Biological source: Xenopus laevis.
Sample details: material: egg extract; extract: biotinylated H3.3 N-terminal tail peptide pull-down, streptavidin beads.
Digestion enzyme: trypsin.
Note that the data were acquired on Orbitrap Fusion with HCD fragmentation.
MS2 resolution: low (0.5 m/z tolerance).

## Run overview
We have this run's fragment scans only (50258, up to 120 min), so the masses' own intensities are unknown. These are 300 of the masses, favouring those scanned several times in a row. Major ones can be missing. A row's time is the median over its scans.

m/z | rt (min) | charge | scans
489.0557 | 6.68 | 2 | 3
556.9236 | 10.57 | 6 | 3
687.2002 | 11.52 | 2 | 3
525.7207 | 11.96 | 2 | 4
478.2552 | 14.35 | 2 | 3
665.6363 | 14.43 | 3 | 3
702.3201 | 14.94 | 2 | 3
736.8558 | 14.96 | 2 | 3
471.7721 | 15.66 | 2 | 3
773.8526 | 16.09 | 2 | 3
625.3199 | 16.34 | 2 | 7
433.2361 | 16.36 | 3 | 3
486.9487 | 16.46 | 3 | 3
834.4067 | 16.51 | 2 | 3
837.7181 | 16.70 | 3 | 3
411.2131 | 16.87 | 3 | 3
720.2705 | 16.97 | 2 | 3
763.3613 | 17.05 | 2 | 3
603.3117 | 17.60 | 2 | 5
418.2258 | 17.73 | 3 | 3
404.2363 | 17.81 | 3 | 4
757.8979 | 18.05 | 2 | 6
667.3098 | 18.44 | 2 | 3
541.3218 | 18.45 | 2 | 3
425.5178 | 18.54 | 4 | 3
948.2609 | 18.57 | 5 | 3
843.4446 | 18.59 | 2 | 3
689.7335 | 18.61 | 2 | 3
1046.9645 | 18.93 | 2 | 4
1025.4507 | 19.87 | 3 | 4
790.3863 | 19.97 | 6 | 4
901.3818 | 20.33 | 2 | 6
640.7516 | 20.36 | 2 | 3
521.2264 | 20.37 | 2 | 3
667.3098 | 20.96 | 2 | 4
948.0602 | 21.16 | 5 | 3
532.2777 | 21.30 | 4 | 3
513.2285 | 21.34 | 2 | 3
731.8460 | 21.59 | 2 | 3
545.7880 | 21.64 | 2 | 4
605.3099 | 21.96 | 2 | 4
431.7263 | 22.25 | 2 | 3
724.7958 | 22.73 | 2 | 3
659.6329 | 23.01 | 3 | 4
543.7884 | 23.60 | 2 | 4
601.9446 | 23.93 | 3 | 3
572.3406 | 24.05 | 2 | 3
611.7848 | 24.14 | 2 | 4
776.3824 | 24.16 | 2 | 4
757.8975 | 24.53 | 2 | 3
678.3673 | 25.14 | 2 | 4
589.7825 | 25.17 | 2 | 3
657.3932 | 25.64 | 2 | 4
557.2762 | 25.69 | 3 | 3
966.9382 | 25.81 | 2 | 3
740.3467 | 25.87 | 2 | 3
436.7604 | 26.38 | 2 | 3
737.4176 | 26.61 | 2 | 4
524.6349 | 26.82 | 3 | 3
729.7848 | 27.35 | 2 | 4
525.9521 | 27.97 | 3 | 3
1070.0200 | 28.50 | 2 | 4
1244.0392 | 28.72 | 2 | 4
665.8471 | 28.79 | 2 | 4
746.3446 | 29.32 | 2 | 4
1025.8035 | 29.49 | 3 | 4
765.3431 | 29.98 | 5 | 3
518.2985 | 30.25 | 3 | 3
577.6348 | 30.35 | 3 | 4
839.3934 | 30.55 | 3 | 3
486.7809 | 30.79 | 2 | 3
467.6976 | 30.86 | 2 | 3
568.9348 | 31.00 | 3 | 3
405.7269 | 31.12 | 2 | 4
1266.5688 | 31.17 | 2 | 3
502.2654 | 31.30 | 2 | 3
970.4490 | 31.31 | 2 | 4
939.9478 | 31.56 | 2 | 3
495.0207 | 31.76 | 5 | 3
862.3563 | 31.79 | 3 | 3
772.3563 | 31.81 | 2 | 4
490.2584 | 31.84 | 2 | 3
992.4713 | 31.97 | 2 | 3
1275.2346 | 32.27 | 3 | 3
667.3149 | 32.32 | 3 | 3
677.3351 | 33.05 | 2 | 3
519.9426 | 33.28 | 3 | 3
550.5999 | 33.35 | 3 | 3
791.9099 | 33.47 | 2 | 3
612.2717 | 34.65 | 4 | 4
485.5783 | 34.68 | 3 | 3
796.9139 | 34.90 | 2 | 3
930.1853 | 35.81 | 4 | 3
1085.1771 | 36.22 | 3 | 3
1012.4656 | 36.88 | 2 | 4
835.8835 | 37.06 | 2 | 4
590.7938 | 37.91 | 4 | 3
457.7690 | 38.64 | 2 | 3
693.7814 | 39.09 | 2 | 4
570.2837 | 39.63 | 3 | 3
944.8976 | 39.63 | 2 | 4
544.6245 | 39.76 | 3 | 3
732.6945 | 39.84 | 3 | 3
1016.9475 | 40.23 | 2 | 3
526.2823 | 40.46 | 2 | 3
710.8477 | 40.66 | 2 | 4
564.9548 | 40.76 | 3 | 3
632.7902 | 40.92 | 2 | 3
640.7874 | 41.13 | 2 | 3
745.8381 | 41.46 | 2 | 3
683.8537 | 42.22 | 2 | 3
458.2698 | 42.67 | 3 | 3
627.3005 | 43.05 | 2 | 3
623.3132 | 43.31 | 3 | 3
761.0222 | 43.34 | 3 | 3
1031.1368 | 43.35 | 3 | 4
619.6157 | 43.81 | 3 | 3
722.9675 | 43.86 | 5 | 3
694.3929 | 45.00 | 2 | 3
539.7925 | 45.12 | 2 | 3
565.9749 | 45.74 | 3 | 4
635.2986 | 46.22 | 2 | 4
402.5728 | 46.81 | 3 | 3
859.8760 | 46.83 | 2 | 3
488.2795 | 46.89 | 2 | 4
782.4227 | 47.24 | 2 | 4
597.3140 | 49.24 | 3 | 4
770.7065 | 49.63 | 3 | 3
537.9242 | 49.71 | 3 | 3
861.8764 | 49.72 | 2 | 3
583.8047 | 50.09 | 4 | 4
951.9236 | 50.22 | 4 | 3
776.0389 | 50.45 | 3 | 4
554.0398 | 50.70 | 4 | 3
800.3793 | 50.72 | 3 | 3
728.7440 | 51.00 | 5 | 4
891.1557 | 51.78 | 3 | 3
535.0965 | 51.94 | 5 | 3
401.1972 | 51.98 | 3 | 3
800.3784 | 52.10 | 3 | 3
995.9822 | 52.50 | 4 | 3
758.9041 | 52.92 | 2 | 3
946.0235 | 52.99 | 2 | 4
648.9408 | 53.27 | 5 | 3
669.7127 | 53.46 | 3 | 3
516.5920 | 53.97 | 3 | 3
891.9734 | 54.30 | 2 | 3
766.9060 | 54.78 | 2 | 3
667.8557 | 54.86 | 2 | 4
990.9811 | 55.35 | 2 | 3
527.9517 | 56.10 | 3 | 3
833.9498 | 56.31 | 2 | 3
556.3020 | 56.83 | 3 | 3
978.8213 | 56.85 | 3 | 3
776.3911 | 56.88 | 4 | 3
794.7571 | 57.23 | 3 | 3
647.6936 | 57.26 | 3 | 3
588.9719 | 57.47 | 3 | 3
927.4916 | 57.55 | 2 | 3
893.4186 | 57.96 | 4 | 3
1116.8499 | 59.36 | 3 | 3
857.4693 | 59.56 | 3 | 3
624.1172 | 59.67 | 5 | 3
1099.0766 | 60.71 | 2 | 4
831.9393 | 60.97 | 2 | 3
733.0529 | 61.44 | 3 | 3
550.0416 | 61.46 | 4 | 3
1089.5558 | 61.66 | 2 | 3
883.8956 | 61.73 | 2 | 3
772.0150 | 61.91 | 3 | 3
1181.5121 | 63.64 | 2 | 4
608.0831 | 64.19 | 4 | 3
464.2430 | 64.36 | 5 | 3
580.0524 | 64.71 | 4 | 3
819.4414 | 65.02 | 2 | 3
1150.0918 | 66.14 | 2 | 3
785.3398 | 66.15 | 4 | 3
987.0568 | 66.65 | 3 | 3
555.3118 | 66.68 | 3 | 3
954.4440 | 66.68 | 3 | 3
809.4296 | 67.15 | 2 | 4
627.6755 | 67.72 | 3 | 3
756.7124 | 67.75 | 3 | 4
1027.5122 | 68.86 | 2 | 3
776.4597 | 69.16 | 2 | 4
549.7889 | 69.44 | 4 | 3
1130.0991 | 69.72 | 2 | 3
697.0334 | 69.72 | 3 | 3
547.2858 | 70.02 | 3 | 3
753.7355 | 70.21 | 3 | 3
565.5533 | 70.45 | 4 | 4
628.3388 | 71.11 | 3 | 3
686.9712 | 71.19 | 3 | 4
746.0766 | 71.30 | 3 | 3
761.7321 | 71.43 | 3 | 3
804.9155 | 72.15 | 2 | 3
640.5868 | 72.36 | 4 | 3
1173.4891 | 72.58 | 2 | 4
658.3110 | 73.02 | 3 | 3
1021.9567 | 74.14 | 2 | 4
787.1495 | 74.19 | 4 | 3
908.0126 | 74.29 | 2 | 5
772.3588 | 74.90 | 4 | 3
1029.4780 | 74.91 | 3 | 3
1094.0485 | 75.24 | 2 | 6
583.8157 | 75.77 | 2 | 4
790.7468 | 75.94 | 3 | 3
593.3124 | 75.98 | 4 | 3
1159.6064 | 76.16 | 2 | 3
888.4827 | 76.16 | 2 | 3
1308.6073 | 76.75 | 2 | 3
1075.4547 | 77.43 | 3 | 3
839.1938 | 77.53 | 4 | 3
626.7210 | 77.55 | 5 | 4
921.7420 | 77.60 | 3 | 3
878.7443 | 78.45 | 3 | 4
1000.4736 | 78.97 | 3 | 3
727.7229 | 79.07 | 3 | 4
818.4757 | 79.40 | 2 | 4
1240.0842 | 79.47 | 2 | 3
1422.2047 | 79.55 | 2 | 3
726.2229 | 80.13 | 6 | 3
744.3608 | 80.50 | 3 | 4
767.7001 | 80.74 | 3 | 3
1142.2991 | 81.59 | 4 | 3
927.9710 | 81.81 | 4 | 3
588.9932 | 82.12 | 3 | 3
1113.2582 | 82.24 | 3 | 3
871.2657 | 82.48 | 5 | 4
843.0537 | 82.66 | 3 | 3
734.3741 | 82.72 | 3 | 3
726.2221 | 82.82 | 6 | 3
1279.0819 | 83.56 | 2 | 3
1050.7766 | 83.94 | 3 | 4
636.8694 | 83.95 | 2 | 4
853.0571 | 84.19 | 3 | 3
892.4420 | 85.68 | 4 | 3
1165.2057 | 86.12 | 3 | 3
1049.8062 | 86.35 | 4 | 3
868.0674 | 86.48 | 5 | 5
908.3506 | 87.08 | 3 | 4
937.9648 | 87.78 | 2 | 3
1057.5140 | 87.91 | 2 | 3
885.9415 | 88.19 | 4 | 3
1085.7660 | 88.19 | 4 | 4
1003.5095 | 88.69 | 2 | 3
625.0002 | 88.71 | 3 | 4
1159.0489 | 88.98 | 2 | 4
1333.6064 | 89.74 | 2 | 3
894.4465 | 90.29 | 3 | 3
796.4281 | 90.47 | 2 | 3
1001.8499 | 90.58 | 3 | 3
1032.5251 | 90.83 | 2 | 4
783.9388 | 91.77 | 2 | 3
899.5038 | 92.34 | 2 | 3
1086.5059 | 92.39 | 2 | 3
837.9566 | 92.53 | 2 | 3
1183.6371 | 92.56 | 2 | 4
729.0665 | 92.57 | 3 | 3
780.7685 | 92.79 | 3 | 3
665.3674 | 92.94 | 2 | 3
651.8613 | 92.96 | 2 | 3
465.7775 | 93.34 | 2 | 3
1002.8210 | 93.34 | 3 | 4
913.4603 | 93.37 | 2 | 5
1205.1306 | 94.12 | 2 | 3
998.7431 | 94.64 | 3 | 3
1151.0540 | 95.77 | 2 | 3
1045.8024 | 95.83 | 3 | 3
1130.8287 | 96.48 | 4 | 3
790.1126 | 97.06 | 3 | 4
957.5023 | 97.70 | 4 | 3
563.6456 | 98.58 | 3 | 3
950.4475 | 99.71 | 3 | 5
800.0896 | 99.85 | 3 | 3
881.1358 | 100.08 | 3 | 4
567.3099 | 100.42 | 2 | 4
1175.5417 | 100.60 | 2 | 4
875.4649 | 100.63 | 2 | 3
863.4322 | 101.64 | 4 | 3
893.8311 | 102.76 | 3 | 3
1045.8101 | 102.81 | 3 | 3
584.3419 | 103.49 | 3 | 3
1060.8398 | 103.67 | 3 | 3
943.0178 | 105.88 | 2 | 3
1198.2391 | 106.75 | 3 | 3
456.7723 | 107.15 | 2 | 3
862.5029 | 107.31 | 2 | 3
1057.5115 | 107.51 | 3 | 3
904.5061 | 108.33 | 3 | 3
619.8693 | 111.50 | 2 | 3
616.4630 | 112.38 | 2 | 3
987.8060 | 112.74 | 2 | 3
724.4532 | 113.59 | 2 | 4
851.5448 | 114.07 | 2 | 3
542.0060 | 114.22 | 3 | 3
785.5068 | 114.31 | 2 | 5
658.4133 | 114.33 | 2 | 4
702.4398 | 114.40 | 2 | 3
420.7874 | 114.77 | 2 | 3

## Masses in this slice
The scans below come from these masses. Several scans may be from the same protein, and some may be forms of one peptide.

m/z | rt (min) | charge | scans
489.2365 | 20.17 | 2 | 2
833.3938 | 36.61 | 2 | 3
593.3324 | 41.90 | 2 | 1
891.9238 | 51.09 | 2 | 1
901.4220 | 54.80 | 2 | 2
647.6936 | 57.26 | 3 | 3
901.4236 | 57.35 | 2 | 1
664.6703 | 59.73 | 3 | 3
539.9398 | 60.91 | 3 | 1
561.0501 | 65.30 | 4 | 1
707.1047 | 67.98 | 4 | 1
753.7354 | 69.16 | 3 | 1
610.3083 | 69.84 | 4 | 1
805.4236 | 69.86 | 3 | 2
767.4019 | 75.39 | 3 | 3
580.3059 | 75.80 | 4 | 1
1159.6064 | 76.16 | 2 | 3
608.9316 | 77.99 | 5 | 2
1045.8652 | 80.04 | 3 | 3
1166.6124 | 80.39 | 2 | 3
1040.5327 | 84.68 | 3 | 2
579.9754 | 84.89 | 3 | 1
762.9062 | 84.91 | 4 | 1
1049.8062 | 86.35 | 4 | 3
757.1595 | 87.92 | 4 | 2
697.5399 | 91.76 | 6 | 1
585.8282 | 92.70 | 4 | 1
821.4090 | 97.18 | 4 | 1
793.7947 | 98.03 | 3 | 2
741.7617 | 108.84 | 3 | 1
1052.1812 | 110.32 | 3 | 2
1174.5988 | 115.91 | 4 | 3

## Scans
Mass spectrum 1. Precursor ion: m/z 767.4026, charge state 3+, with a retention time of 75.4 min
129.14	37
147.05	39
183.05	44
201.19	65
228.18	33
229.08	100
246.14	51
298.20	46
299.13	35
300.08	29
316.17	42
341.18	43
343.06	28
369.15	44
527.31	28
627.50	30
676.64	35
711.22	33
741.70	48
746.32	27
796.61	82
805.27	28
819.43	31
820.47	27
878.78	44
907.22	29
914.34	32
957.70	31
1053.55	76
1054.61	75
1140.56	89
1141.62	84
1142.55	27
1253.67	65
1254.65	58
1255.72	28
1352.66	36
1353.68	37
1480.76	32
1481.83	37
Annotation:
  147.05 y1 +K
  246.14 y2 +V
  819.43 y7
  1053.55 y9 +PH
  1140.56 y10 +S
  1253.67 y11 +I
  627.50 y11++
  1352.66 y12 +V
  676.64 y12++
  1480.76 y14 +GA
  805.27 y15++ +Q
  878.78 y16++ +F
  914.34 y17++ +A
  957.70 y18++ +S
  229.08 b2 +LD
  316.17 b3 +S
  1481.83 b15
  741.70 b15++
  129.14 y1-H2O
  228.18 y2-H2O
  341.18 y3-H2O
  369.15 b4-H2O
  201.19 a2
  527.31 y9++ or b6-H2O
  1254.65 y11 isotope
  1353.68 y12 isotope
Best candidate: LDSASAFQGAVISPHYD[Dehydrated]SLLVK
Posterior probability: 45%
Also possible: LDSASAFQGAVISPHYDS[Dehydrated]LLVK 35%
The peaks do not settle the modification site.
Protein: Pyruvate carboxylase (LOC108715122, A0A1L8GCZ4), if the peptide is right

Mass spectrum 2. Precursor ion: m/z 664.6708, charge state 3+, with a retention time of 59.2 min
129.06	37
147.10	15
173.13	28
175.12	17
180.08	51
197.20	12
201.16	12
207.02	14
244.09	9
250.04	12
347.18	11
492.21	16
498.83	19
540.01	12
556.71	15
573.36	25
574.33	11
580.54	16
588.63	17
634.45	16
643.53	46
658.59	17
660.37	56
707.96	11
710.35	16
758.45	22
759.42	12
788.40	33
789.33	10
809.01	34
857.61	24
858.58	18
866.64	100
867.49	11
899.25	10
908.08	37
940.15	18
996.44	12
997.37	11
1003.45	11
Annotation:
  175.12 y1 +R
  347.18 y3 +AT
  573.36 y5 +LL
  660.37 y6 +S
  788.40 y7 +Q
  556.71 y10++ +DAH
  634.45 y11++ +R
  707.96 y12++ +F
  809.01 y14++ +TT
  866.64 y15++ +D
  940.15 y16++ +M[Oxidation]
  710.35 b12++
  857.61 y15-H2O++
  498.83 b8++ or y9++
  996.44 b8 or y9
  574.33 y5 isotope
  789.33 y7 isotope
Best candidate: LM[Oxidation]DTTFRDAHQSLLATR
Posterior probability: 99%
Protein: Pyruvate carboxylase (LOC108715122, A0A1L8GCZ4)

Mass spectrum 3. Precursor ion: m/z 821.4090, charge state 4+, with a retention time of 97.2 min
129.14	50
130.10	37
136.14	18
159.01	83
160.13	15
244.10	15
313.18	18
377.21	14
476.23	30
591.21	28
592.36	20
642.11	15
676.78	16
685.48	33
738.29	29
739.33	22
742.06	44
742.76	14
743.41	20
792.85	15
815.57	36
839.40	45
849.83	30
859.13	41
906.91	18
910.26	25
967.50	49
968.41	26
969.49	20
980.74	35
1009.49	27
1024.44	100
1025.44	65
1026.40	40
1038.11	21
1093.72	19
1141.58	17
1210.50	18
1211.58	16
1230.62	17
Annotation:
  377.21 y3 +AMR
  476.23 y4 +V
  591.21 y5 +D
  738.29 y6 +F
  839.40 y7 +T
  910.26 y8 +A
  967.50 y9 +G
  1024.44 y10 +G
  1210.50 y11 +W
  313.18 b3 +KIA
  743.41 b7
  1141.58 b10 +HNF
  685.48 b12++ +NN
  742.06 b13++ +L
  815.57 b14++ +F
  859.13 b15++ +S
  906.91 b16-NH3++ or b16-H2O++
  159.01 imm W
  968.41 y9 isotope
  1025.44 y10 isotope
  1211.58 y11 isotope
Best candidate: KIAPFVSHNFNNLFSLENWGGATFDVAMR
Posterior probability: 99%
Protein: Pyruvate carboxylase (LOC108715122, A0A1L8GCZ4)

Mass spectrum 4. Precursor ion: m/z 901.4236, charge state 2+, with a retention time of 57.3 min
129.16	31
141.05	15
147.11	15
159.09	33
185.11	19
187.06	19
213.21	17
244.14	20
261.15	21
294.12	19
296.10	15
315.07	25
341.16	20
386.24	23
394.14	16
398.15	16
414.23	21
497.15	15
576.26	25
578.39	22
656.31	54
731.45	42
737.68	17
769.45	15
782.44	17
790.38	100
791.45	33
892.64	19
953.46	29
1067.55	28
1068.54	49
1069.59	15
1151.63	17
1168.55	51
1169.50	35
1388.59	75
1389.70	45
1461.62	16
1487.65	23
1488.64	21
Annotation:
  147.11 y1 +K
  294.12 y2 +F
  578.39 y5 +NAV
  790.38 y7 +PD
  953.46 y8 +Y
  1067.55 y9 +N
  1168.55 y10 +T
  1388.59 y12 +GY
  1487.65 y13 +V
  244.14 b3 +GAN[Deamidated]
  315.07 b4 +A
  414.23 b5 +V
  386.24 a5
  129.16 b2 or y1-H2O
  892.64 prec-H2O++
  791.45 y7 isotope
  1169.50 y10 isotope
  1389.70 y12 isotope
  1488.64 y13 isotope
Best candidate: GAN[Deamidated]AVGYTNYPDNAVFK
Posterior probability: 90%
Protein: Pyruvate carboxylase (LOC108715122, A0A1L8GCZ4)

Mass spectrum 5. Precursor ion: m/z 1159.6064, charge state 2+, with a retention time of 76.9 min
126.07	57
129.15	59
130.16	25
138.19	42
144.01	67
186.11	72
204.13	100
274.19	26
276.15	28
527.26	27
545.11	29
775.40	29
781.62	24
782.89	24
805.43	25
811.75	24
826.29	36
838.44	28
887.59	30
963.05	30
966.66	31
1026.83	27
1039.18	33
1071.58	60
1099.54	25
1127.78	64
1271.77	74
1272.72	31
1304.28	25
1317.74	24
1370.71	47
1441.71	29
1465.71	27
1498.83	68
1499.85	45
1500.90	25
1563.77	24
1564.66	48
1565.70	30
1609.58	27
Annotation:
  1071.58 y9
  1271.77 y11 +IS
  1370.71 y12 +V
  1441.71 y13 +A
  1498.83 y14 +G
  887.59 y16++ +FQ
  966.66 y18++ +SA
  545.11 b6
  129.15 y1-H2O
  527.26 b6-H2O
  805.43 y15-H2O++ or y15-NH3++
  1272.72 y11 isotope
  1499.85 y14 isotope
Best candidate: LDSASAFQGAVISPHYDSLLVK
Posterior probability: 90%
Protein: Pyruvate carboxylase (LOC108715122, A0A1L8GCZ4)

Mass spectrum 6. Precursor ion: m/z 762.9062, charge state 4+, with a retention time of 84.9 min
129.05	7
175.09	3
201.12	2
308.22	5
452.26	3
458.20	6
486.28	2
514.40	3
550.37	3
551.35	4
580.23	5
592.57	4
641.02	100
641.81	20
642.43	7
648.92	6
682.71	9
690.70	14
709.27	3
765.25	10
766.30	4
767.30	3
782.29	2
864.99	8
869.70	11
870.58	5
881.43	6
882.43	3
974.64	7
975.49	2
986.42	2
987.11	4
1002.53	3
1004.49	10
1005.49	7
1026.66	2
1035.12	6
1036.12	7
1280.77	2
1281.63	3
Annotation: none made
Best candidate: no confident match

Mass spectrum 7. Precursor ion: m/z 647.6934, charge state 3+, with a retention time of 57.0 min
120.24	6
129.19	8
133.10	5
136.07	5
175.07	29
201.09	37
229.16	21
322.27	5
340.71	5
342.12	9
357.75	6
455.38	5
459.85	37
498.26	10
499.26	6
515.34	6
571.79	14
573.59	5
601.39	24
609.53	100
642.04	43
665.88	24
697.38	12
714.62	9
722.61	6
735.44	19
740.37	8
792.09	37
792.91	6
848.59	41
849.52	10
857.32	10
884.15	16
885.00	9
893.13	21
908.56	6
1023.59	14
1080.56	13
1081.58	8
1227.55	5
Annotation:
  175.07 y1 +R
  515.34 y4 +AIR
  322.27 y5++ +Q
  357.75 y6++ +A
  459.85 y8++ +GF
  601.39 y11++ +GPE
  665.88 y12++ +E
  857.32 y15++ +LLR
  571.79 y15+++
  609.53 y16+++ +I
  229.16 b2 +DI
  342.12 b3 +L
  455.38 b4 +L
  1023.59 b9
  1080.56 b10 +G
  1227.55 b11 +F
  884.15 b16++
  498.26 y4-NH3
  697.38 y6-NH3
  201.09 a2
  740.37 b6 or b14-H2O++
  642.04 prec-H2O+++
  120.24 imm F
  1081.58 b10 isotope
Best candidate: DILLREGPEGFAQAIRR
Posterior probability: 99%
Protein: Pyruvate carboxylase (LOC108715122, A0A1L8GCZ4)

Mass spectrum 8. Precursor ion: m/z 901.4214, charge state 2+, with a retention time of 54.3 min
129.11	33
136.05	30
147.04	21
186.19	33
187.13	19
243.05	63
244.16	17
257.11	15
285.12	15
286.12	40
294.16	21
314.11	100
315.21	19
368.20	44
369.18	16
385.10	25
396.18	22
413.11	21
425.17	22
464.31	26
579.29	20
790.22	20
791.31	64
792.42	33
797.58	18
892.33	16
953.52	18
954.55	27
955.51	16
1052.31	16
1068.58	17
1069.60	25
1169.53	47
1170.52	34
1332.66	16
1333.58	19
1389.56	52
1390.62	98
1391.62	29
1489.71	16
Annotation:
  147.04 y1 +K
  294.16 y2 +F
  464.31 y4 +AV
  579.29 y5 +N[Deamidated]
  791.31 y7 +PD
  954.55 y8 +Y
  1068.58 y9 +N
  1169.53 y10 +T
  1332.66 y11 +Y
  1389.56 y12 +G
  243.05 b3 +GAN
  314.11 b4 +A
  413.11 b5 +V
  396.18 b5-NH3
  286.12 a4
  385.10 a5
  129.11 b2 or y1-H2O
  892.33 prec-H2O++
  136.05 imm Y
  792.42 y7 isotope
  955.51 y8 isotope
  1170.52 y10 isotope
Best candidate: GANAVGYTNYPDN[Deamidated]AVFK
Posterior probability: 98%
Protein: Pyruvate carboxylase (LOC108715122, A0A1L8GCZ4)

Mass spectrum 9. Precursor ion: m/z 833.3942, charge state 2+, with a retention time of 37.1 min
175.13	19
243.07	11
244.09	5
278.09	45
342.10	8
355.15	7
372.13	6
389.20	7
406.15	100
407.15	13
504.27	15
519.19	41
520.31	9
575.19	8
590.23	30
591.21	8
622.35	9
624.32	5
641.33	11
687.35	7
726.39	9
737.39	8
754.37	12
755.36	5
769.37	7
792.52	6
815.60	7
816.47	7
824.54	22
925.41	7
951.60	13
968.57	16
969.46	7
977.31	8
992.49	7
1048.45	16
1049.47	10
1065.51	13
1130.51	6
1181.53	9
Annotation:
  175.13 y1 +R
  278.09 y2 +C
  406.15 y3 +Q
  519.19 y4 +I
  590.23 y5 +A
  1181.53 y10
  769.37 y13++ +ENI
  372.13 b3 +QEN
  641.33 b5 +IR
  754.37 b6 +I
  925.41 b8 +NG
  389.20 y3-NH3
  355.15 b3-NH3
  624.32 b5-NH3
  737.39 b6-NH3
  1130.51 b10-NH3
  726.39 a6
  1048.45 a9
  824.54 prec-H2O++
  407.15 y3 isotope
  520.31 y4 isotope
  755.36 b6 isotope
Best candidate: QENIRINGC[Trioxidation]AIQCR
Posterior probability: 85%
Protein: Pyruvate carboxylase (LOC108715122, A0A1L8GCZ4)

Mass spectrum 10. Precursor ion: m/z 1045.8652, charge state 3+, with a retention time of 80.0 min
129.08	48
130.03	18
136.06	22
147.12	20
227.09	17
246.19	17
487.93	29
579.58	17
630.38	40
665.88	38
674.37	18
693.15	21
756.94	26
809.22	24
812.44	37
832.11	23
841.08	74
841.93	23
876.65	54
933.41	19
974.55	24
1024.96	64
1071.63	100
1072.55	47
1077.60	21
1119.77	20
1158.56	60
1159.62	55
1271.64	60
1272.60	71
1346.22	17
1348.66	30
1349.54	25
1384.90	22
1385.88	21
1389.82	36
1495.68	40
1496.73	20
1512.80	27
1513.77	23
Annotation: none made
Best candidate: none found

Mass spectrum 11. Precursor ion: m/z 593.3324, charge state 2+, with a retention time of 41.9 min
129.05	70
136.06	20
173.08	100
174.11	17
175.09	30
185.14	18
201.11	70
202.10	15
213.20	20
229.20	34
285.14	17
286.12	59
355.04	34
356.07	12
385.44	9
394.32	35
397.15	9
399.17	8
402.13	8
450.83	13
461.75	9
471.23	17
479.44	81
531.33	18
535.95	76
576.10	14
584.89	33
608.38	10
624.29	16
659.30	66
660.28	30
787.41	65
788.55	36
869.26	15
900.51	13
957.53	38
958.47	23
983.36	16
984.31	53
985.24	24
Annotation:
  175.09 y1 +R
  402.13 y3 +NI
  531.33 y4 +E
  659.30 y5 +Q
  787.41 y6 +K
  394.32 y6++
  900.51 y7 +L
  450.83 y7++
  957.53 y8 +G
  479.44 y8++
  535.95 y9++ +L
  229.20 b2 +DL
  286.12 b3 +G
  399.17 b4 +L
  201.11 a2
  660.28 y5 isotope
  788.55 y6 isotope
  958.47 y8 isotope
Best candidate: DLGLKQENIR
Posterior probability: 99%
Protein: Pyruvate carboxylase (LOC108715122, A0A1L8GCZ4)

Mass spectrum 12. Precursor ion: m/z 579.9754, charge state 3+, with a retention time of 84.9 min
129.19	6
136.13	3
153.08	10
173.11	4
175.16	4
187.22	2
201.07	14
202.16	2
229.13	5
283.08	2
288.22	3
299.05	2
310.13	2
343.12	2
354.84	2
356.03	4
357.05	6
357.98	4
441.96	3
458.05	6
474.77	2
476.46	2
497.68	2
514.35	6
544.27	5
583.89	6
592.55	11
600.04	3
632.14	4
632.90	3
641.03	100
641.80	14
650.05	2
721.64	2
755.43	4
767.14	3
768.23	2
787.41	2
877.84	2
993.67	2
Annotation:
  175.16 y1 +R
  288.22 y2 +L
  514.35 y4 +IL
  592.55 y10++
  641.03 y11++ +P
  755.43 y13++ +ND
  229.13 b2 +PM
  343.12 b3 +N
  201.07 a2
Best candidate: PMNDPPPGFRDILLR
Posterior probability: 99%
Protein: Pyruvate carboxylase (LOC108715122, A0A1L8GCZ4)

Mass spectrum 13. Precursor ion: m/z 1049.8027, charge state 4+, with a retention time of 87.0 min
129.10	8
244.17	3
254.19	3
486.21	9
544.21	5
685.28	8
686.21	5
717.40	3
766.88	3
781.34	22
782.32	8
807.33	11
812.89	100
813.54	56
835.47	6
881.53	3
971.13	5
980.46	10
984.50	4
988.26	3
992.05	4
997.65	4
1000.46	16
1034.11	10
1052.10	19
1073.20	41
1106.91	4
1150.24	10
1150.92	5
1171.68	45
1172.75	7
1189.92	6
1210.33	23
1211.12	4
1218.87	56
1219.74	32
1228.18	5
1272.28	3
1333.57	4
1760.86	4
Annotation: none made
Best candidate: no confident match

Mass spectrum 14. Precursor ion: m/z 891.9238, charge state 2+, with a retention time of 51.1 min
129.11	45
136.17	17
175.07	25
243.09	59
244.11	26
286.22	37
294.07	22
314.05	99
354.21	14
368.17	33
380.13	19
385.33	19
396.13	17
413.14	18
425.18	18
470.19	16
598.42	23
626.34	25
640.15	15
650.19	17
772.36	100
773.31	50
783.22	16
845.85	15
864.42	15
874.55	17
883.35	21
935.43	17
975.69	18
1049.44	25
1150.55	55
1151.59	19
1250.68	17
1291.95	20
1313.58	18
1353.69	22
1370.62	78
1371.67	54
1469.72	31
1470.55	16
Relative to scan 8, this peptide measures about 19.00 Da lighter. Shared peaks include scan 8's b3, b4, b5 and y2. Moved by the same mass: scan 8's y7 to 772.36, y8 to 935.43, y9 to 1049.44, y10 to 1150.55, y11 to 1313.58.
Annotation:
  294.07 y2 +FK
  772.36 y7
  935.43 y8 +Y
  1049.44 y9 +N
  1150.55 y10 +T
  1313.58 y11 +Y
  1370.62 y12 +G
  1469.72 y13 +V
  243.09 b3 +GAN
  314.05 b4 +A
  413.14 b5 +V
  470.19 b6 +G
  1353.69 y12-NH3
  396.13 b5-NH3
  286.22 a4
  385.33 a5
  129.11 b2 or y1-H2O
  136.17 imm Y
  773.31 y7 isotope
  1151.59 y10 isotope
  1371.67 y12 isotope
  1470.55 y13 isotope
Best candidate: GANAVGYTNYPD[Dehydrated]NAVFK
Posterior probability: 85%
Protein: Pyruvate carboxylase (LOC108715122, A0A1L8GCZ4)

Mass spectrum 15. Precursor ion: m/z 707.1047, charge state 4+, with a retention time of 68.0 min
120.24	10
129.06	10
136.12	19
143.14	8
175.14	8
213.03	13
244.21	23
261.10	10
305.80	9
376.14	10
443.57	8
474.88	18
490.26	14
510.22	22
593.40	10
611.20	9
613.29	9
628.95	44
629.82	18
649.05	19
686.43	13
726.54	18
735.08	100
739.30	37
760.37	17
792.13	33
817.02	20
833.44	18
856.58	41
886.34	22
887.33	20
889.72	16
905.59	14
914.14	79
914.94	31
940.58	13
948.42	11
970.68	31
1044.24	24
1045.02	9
Annotation:
  175.14 y1 +R
  613.29 y5
  628.95 y10++
  686.43 y11++ +D
  735.08 y12++ +P
  792.13 y13++ +N
  856.58 y14++ +E
  914.14 y15++ +D
  970.68 y16++ +I
  1044.24 y17++ +F
  510.22 b5
  611.20 b6 +T
  739.30 b7 +Q
  886.34 b8 +F
  443.57 b8++
  120.24 imm F
Best candidate: HGTVDTQFIDENPDLFNLRPVQNR
Posterior probability: 99%
Protein: Pyruvate carboxylase (LOC108715122, A0A1L8GCZ4)

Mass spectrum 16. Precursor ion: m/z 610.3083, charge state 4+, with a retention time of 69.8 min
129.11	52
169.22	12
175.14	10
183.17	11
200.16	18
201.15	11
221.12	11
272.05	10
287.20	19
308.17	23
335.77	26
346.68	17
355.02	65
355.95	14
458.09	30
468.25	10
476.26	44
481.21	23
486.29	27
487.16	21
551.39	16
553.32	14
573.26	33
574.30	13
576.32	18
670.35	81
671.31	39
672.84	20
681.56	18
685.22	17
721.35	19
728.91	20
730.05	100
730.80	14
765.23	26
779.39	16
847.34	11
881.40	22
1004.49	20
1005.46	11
Annotation:
  175.14 y1 +R
  476.26 y4 +PGF
  573.26 y5 +P
  287.20 y5++
  670.35 y6 +P
  335.77 y6++
  576.32 y10++
  681.56 y12++ +PI
  730.05 y13++ +P
  779.39 y14++ +V
  200.16 b2 +AK
  685.22 b7
  881.40 b9 +PV
  183.17 b2-NH3
  553.32 b6-NH3
  574.30 y5 isotope
  671.31 y6 isotope
Best candidate: AKPSSVDPVVPPIPMNDPPPGFR + an aluminium ion in place of three protons (+23.958 Da) (site open)
Posterior probability: 40%
Protein: Pyruvate carboxylase (LOC108715122, A0A1L8GCZ4), if the peptide is right

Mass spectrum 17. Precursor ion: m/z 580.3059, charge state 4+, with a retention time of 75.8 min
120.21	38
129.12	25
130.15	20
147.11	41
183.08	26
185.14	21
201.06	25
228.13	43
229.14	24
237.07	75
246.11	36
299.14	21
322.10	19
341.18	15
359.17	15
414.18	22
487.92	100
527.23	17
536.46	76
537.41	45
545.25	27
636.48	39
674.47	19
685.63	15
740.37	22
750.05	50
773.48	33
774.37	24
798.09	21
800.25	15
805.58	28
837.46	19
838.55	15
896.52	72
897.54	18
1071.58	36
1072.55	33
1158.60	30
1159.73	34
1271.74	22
The same neutral mass as scan 5, at another charge. Shared peaks include scan 5's b6, y9 and y11.
Annotation:
  147.11 y1 +K
  246.11 y2 +V
  674.47 y6
  837.46 y7 +Y
  487.92 y8++ +H
  1071.58 y9 +P
  536.46 y9++
  1158.60 y10 +S
  1271.74 y11 +I
  636.48 y11++
  685.63 y12++ +V
  750.05 y14++ +GA
  545.25 b6
  129.12 y1-H2O
  228.13 y2-H2O
  341.18 y3-H2O
  299.14 b3-NH3
  527.23 b6-H2O
  201.06 a2
  359.17 y3 or a4
  120.21 imm F
Best candidate: LDSASAFQGAVISPHYDSLLVK
Posterior probability: 99%
Protein: Pyruvate carboxylase (LOC108715122, A0A1L8GCZ4)

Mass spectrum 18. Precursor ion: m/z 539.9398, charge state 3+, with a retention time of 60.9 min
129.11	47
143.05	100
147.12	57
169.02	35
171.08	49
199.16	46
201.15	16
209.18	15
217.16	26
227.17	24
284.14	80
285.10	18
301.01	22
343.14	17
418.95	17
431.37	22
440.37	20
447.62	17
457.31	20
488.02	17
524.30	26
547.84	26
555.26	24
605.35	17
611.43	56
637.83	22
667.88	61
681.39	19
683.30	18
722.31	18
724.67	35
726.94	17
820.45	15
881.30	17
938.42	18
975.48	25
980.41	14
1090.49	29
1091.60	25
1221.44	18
Annotation:
  147.12 y1 +Q
  284.14 y2 +H
  975.48 y8
  1090.49 y9 +D
  1221.44 y10 +M
  611.43 y10++
  724.67 y12++ +LL
  171.08 b2 +GL
  199.16 b4++ +LL
  129.11 y1-H2O
  143.05 a2
  488.02 b9-H2O++ or y8++
  667.88 y11++ or b12++
  1091.60 y9 isotope
Best candidate: GLLLMDTTFRDAHQ
Posterior probability: 99%
Protein: Pyruvate carboxylase (LOC108715122, A0A1L8GCZ4)

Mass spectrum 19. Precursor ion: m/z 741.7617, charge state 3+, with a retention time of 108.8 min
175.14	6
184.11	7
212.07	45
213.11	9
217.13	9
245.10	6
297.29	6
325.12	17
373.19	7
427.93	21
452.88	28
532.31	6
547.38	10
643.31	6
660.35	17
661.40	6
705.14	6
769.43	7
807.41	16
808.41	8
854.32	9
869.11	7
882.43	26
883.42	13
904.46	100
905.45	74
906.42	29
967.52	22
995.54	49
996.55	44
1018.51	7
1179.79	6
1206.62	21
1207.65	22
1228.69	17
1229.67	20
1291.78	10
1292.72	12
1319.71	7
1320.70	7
Annotation:
  175.14 y1 +R
  532.31 y4 +MLL
  660.35 y5 +Q
  807.41 y6 +F
  904.46 y7 +P
  452.88 y7++
  1228.69 y10 +PNI
  769.43 b6
  882.43 b7 +L
  995.54 b8 +I
  1206.62 b10 +PN
  1319.71 b11 +I
  643.31 y5-NH3
  967.52 a8
  1291.78 a11
  661.40 y5 isotope
  808.41 y6 isotope
  883.42 b7 isotope
  905.45 y7 isotope
Best candidate: LQELRELIPNIPFQMLLR
Posterior probability: 99%
Protein: Pyruvate carboxylase (LOC108715122, A0A1L8GCZ4)

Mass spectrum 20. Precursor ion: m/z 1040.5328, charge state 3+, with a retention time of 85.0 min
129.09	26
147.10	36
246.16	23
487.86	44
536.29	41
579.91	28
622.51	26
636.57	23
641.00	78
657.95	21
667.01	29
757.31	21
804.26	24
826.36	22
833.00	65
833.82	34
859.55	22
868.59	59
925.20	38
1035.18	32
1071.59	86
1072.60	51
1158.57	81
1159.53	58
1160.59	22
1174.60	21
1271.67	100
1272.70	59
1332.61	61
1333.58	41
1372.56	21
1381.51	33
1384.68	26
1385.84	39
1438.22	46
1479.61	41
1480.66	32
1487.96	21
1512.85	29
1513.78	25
Annotation: none made
Best candidate: no reliable match

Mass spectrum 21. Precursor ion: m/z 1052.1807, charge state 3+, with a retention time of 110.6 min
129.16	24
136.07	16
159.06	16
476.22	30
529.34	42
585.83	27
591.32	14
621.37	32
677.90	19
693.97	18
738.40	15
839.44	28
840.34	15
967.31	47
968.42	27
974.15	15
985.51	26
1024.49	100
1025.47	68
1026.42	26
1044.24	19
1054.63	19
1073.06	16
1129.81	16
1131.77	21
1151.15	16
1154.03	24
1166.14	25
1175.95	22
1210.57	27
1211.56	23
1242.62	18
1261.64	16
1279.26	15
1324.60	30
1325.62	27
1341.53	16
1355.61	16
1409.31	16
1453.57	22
Relative to scan 3, this peptide measures about 128.09 Da lighter. Recurring here: scan 3's y4, y5, y6, y7, y9, y10 and y11. Shifted by that mass, divided by the ion's charge: that scan's b12++ to 621.37 (b11++ here), b13++ to 677.90 (b12++ here).
Annotation:
  476.22 y4
  591.32 y5 +D
  738.40 y6 +F
  839.44 y7 +T
  967.31 y9 +GA
  1024.49 y10 +G
  1210.57 y11 +W
  1324.60 y12 +N
  1453.57 y13 +E
  621.37 b11++
  677.90 b12++ +L
  1261.64 y22-H2O++
  985.51 a9
  159.06 imm W
  840.34 y7 isotope
  968.42 y9 isotope
  1025.47 y10 isotope
  1211.56 y11 isotope
  1325.62 y12 isotope
Best candidate: IAPFVSHNFNNLFSLENWGGATFDVAMR
Posterior probability: 90%
Protein: Pyruvate carboxylase (LOC108715122, A0A1L8GCZ4)

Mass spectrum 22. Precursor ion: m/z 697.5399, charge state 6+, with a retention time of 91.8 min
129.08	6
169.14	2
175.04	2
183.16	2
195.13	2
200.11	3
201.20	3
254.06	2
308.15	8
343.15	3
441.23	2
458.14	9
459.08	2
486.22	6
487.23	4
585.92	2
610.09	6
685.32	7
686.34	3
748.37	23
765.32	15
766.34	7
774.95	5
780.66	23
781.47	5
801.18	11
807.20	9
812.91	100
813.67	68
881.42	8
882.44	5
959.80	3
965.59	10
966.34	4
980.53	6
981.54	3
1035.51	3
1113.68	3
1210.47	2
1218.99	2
Annotation:
  175.04 y1 +R
  748.37 y20+++
  780.66 y21+++ +P
  812.91 y22+++ +P
  965.59 y26+++
  200.11 b2 +AK
  685.32 b7
  343.15 b7++
  881.42 b9 +PV
  980.53 b10 +V
  765.32 b8-NH3
  686.34 b7 isotope
  766.34 b8-NH3 isotope
  882.44 b9 isotope
  981.54 b10 isotope
Best candidate: AKPSSVDPVVPPIPMNDPPPGFRDILLREGPEGFAQAIR
Posterior probability: 90%
Protein: Pyruvate carboxylase (LOC108715122, A0A1L8GCZ4)

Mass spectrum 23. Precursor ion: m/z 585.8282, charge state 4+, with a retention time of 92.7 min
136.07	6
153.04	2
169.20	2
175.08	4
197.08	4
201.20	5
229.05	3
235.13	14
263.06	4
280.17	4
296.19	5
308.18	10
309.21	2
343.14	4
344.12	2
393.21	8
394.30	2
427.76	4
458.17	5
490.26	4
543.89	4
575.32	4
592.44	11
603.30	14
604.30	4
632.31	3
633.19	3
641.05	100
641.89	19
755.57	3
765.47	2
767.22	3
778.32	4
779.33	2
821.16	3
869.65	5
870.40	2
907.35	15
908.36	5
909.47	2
Compared with scan 12, this peptide measures about 602.38 Da heavier. Shared peaks include that scan's y1, y10++, y11++ and y13++.
Annotation:
  175.08 y1 +R
  201.20 y3++ +LL
  543.89 y9++
  592.44 y10++ +P
  641.05 y11++ +P
  755.57 y13++ +ND
  869.65 y15++ +PM
  197.08 b2 +PV
  296.19 b3 +V
  393.21 b4 +P
  490.26 b5 +P
  603.30 b6 +I
  778.32 b15++
  575.32 a6
  394.30 b4 isotope
  604.30 b6 isotope
Best candidate: PVVPPIPMNDPPPGFRDILLR
Posterior probability: 99%
Protein: Pyruvate carboxylase (LOC108715122, A0A1L8GCZ4)

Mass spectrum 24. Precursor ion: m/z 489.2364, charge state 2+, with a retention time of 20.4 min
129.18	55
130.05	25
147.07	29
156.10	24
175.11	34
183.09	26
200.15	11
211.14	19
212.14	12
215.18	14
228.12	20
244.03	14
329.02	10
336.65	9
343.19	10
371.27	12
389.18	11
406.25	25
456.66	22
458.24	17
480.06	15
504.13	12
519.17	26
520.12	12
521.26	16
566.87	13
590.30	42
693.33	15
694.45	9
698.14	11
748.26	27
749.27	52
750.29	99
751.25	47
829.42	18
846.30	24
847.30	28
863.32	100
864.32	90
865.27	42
Relative to scan 9, this peptide measures about 688.32 Da lighter. The peaks in common include that scan's y1, y3, y4 and y5.
Annotation:
  175.11 y1 +R
  406.25 y3 +QC
  519.17 y4 +I
  590.30 y5 +A
  693.33 y6 +C
  750.29 y7 +G
  864.32 y8 +N
  228.12 b2 +IN
  389.18 y3-NH3
  847.30 y8-NH3
  211.14 b2-NH3
  200.15 a2
  520.12 y4 isotope
  751.25 y7 isotope
  865.27 y8 isotope
Best candidate: INGCAIQCR
Posterior probability: 99%
Protein: Pyruvate carboxylase (LOC108715122, A0A1L8GCZ4)

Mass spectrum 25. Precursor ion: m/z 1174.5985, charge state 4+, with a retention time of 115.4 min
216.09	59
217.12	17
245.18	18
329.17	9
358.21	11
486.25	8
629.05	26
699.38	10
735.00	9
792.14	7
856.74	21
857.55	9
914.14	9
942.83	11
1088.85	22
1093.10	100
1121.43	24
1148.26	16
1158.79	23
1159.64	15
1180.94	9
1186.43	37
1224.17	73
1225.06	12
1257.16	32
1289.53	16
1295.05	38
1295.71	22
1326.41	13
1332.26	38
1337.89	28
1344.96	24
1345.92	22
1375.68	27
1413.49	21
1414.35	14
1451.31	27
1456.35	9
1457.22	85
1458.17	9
Against scan 15, the neutral mass is about 1869.98 Da heavier. The peaks in common include scan 15's y10++, y12++, y13++, y14++ and y15++.
Annotation:
  629.05 y10++
  735.00 y12++ +PD
  792.14 y13++ +N
  856.74 y14++ +E
  914.14 y15++ +D
  1158.79 y19++
  1344.96 y23++
  1413.49 y24++ +H
  942.83 y24+++
  1148.26 y29+++
  1295.05 y33+++
  216.09 b2 +TN
  329.17 b3 +I
Best candidate: TNIPFLQNVLNNNQFLHGTVDTQFIDENPDLFNLRPVQNR
Posterior probability: 90%
Protein: Pyruvate carboxylase (LOC108715122, A0A1L8GCZ4)

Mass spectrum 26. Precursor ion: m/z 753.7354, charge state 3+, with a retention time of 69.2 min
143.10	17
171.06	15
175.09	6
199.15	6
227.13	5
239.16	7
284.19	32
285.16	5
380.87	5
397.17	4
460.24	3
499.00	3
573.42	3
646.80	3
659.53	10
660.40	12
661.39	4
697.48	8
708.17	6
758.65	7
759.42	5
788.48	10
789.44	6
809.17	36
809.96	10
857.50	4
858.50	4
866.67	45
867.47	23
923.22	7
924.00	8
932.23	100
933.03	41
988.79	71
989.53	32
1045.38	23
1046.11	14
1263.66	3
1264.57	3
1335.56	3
Compared with scan 18, this peptide measures about 641.39 Da heavier. The peaks in common include that scan's b2 and b4++. Shifted by that mass, divided by the ion's charge: that scan's y1 to 788.48 (y7 here), y10++ to 932.23 (y16++ here), y12++ to 1045.38 (y18++ here).
Annotation:
  175.09 y1 +R
  460.24 y4 +LAT
  573.42 y5 +L
  660.40 y6 +S
  788.48 y7 +Q
  499.00 y9++ +AH
  708.17 y12++ +FRD
  758.65 y13++ +T
  809.17 y14++ +T
  866.67 y15++ +D
  932.23 y16++ +M
  988.79 y17++ +L
  1045.38 y18++ +L
  171.06 b2 +GL
  284.19 b3 +L
  397.17 b4 +L
  199.15 b4++
  1263.66 b11
  857.50 y15-H2O++
  143.10 a2
  659.53 y17+++ or b12-NH3++
  661.39 y6 isotope
  789.44 y7 isotope
  1264.57 b11 isotope
Best candidate: GLLLMDTTFRDAHQSLLATR
Posterior probability: 99%
Protein: Pyruvate carboxylase (LOC108715122, A0A1L8GCZ4)

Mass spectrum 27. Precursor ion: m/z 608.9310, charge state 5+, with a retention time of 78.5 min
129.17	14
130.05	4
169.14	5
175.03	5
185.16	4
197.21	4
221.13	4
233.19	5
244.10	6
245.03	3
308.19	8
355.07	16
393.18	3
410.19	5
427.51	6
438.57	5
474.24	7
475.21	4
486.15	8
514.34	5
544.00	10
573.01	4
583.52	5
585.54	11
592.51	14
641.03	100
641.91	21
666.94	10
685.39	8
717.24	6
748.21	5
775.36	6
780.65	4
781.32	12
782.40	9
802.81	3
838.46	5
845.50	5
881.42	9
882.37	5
Against scan 23, the neutral mass is about 700.33 Da heavier. Shared peaks include scan 23's y1, y9++, y10++ and y11++.
Annotation:
  175.03 y1 +R
  514.34 y4 +ILL
  393.18 y6++ +RD
  544.00 y9++ +PGF
  592.51 y10++ +P
  641.03 y11++ +P
  585.54 y15+++
  685.39 b7
  881.42 b9 +PV
  882.37 b9 isotope
Best candidate: AKPSSVDPVVPPIPM[Oxidation]NDPPPGFRDILLR
Posterior probability: 90%
Protein: Pyruvate carboxylase (LOC108715122, A0A1L8GCZ4)

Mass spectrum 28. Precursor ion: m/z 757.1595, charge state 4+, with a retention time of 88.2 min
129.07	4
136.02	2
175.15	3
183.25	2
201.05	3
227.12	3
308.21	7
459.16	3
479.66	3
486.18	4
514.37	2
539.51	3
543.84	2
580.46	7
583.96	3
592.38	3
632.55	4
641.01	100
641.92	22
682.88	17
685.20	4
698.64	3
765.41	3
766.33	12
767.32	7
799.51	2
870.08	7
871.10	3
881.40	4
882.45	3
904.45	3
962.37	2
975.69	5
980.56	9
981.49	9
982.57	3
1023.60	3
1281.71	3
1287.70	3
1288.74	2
Annotation:
  175.15 y1 +R
  514.37 y4 +ILL
  543.84 y9++
  592.38 y10++ +P
  641.01 y11++ +P
  870.08 y15++
  580.46 y15+++
  1023.60 y18++ +PPI
  682.88 y18+++
  685.20 b7
  881.40 b9 +PV
  980.56 b10 +V
  539.51 b11++ +P
  1287.70 b13 +PI
  765.41 b8-NH3
  882.45 b9 isotope
  1288.74 b13 isotope
Best candidate: AKPSSVDPVVPPIPMN[Deamidated]DPPPGFRDILLR
Posterior probability: 30%
Also possible: AKPSSVDPVVPPIPMNDPPPGFR[Deamidated]DILLR 5%
The peaks do not settle the modification site.
Protein: Pyruvate carboxylase (LOC108715122, A0A1L8GCZ4), if the peptide is right

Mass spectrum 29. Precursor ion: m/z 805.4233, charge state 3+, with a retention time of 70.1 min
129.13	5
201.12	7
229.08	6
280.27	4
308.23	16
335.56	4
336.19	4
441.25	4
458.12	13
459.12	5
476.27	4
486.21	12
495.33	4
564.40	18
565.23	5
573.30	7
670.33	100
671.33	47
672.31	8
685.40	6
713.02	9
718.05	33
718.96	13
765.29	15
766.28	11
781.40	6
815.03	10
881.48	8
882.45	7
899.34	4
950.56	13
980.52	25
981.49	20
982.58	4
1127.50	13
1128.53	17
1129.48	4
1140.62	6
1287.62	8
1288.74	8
Relative to scan 22, this peptide measures about 1765.95 Da lighter. Shared peaks include scan 22's b7, b9 and b10.
Annotation:
  476.27 y4
  573.30 y5 +P
  670.33 y6 +P
  899.34 y8 +ND
  1127.50 y10 +PM
  564.40 y10++
  718.05 y13++ +PPI
  685.40 b7
  881.48 b9 +PV
  441.25 b9++
  980.52 b10 +V
  1287.62 b13 +PPI
  280.27 b3-NH3
  765.29 b8-NH3
  671.33 y6 isotope
  1288.74 b13 isotope
Best candidate: AKPSSVDPVVPPIPMNDPPPGFR
Posterior probability: 90%
Protein: Pyruvate carboxylase (LOC108715122, A0A1L8GCZ4)

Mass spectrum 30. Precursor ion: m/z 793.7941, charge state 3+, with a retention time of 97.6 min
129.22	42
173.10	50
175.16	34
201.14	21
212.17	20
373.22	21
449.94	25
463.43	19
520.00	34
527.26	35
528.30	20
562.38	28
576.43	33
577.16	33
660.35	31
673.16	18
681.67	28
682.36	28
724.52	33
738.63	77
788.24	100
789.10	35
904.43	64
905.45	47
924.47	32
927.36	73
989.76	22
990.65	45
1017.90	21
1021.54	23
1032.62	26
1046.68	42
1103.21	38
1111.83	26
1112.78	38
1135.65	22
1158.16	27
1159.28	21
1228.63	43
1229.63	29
Compared with scan 19, this peptide measures about 156.10 Da heavier. Recurring here: that scan's y1, y5, y7 and y10.
Annotation:
  175.16 y1 +R
  201.14 y3++ +LL
  660.35 y5 +QM
  904.43 y7 +PF
  1228.63 y10 +PNI
  927.36 y15++
  527.26 b4
  463.43 b7++ +LRE
  520.00 b8++ +L
  576.43 b9++ +I
  682.36 b11++ +PN
  738.63 b12++ +I
  924.47 b15++ +PFQ
  1046.68 b17++ +ML
  1103.21 b18++ +L
  1021.54 b8-NH3
  129.22 a1
  673.16 b11-H2O++ or b11-NH3++
  905.45 y7 isotope
  1229.63 y10 isotope
Best candidate: RLQELRELIPNIPFQMLLR
Posterior probability: 99%
Protein: Pyruvate carboxylase (LOC108715122, A0A1L8GCZ4)

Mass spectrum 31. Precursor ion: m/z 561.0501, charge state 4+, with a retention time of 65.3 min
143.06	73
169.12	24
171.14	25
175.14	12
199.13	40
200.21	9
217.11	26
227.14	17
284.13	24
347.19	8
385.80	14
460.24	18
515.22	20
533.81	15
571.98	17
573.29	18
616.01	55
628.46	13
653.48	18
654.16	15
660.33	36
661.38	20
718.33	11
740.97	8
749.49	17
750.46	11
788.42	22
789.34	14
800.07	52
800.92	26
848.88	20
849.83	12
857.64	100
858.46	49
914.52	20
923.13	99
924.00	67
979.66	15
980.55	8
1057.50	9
Annotation: none made
Best candidate: unidentified

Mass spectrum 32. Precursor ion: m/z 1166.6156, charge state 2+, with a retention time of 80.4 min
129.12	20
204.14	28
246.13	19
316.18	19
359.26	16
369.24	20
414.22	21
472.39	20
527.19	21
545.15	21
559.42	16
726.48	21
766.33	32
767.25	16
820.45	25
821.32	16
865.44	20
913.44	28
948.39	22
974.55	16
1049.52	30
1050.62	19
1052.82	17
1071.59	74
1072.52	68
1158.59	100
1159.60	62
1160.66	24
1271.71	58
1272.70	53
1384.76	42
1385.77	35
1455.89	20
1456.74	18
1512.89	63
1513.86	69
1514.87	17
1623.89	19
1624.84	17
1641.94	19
Annotation: none made
Best candidate: no peptide assigned

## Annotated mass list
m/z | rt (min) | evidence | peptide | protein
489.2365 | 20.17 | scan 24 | INGCAIQCR | Pyruvate carboxylase (A0A1L8GCZ4)
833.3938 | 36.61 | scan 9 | QENIRINGC[Trioxidation]AIQCR | Pyruvate carboxylase (A0A1L8GCZ4)
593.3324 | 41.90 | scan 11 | DLGLKQENIR | Pyruvate carboxylase (A0A1L8GCZ4)
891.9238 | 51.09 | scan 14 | GANAVGYTNYPD[Dehydrated]NAVFK | Pyruvate carboxylase (A0A1L8GCZ4)
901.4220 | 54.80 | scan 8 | GANAVGYTNYPDN[Deamidated]AVFK | Pyruvate carboxylase (A0A1L8GCZ4)
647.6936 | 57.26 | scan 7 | DILLREGPEGFAQAIRR | Pyruvate carboxylase (A0A1L8GCZ4)
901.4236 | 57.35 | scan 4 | GAN[Deamidated]AVGYTNYPDNAVFK | Pyruvate carboxylase (A0A1L8GCZ4)
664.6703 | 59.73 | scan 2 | LM[Oxidation]DTTFRDAHQSLLATR | Pyruvate carboxylase (A0A1L8GCZ4)
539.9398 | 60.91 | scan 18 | GLLLMDTTFRDAHQ | Pyruvate carboxylase (A0A1L8GCZ4)
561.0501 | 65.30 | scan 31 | unlabelled | -
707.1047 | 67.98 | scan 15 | HGTVDTQFIDENPDLFNLRPVQNR | Pyruvate carboxylase (A0A1L8GCZ4)
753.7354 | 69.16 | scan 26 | GLLLMDTTFRDAHQSLLATR | Pyruvate carboxylase (A0A1L8GCZ4)
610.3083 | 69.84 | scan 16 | AKPSSVDPVVPPIPMNDPPPGFR, carrying an aluminium ion in place of three protons (+23.958 Da) at an undetermined site (only a guess) | Pyruvate carboxylase (A0A1L8GCZ4), if the peptide is right
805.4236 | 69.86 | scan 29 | AKPSSVDPVVPPIPMNDPPPGFR | Pyruvate carboxylase (A0A1L8GCZ4)
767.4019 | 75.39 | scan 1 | LDSASAFQGAVISPHYD[Dehydrated]SLLVK (only a guess) | Pyruvate carboxylase (A0A1L8GCZ4), if the peptide is right
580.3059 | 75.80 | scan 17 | LDSASAFQGAVISPHYDSLLVK | Pyruvate carboxylase (A0A1L8GCZ4)
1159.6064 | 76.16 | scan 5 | LDSASAFQGAVISPHYDSLLVK | Pyruvate carboxylase (A0A1L8GCZ4)
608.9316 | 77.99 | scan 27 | AKPSSVDPVVPPIPM[Oxidation]NDPPPGFRDILLR | Pyruvate carboxylase (A0A1L8GCZ4)
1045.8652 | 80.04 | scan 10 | unlabelled | -
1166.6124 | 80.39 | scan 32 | unlabelled | -
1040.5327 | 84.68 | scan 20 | unlabelled | -
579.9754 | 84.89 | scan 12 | PMNDPPPGFRDILLR | Pyruvate carboxylase (A0A1L8GCZ4)
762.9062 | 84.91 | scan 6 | unlabelled | -
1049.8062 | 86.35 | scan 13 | unlabelled | -
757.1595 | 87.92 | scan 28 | AKPSSVDPVVPPIPMN[Deamidated]DPPPGFRDILLR (only a guess) | Pyruvate carboxylase (A0A1L8GCZ4), if the peptide is right
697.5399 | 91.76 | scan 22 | AKPSSVDPVVPPIPMNDPPPGFRDILLREGPEGFAQAIR | Pyruvate carboxylase (A0A1L8GCZ4)
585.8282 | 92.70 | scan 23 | PVVPPIPMNDPPPGFRDILLR | Pyruvate carboxylase (A0A1L8GCZ4)
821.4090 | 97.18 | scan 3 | KIAPFVSHNFNNLFSLENWGGATFDVAMR | Pyruvate carboxylase (A0A1L8GCZ4)
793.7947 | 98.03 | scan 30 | RLQELRELIPNIPFQMLLR | Pyruvate carboxylase (A0A1L8GCZ4)
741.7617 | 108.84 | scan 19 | LQELRELIPNIPFQMLLR | Pyruvate carboxylase (A0A1L8GCZ4)
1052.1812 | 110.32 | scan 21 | IAPFVSHNFNNLFSLENWGGATFDVAMR | Pyruvate carboxylase (A0A1L8GCZ4)
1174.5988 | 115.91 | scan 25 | TNIPFLQNVLNNNQFLHGTVDTQFIDENPDLFNLRPVQNR | Pyruvate carboxylase (A0A1L8GCZ4)

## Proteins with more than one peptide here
- Scans 2, 3, 4, 5, 7, 8, 9, 11, 12, 14, 15, 17, 18, 19, 21, 22, 23, 24, 25, 26, 27, 29 and 30: 20 peptides of Pyruvate carboxylase (LOC108715122, A0A1L8GCZ4). These scans cover residues 359-377, 407-428, 457-496, 520-559, 562-581, 589-617 and 626-661 of its 1177 residues. Scans 1, 16 and 28 may belong here too.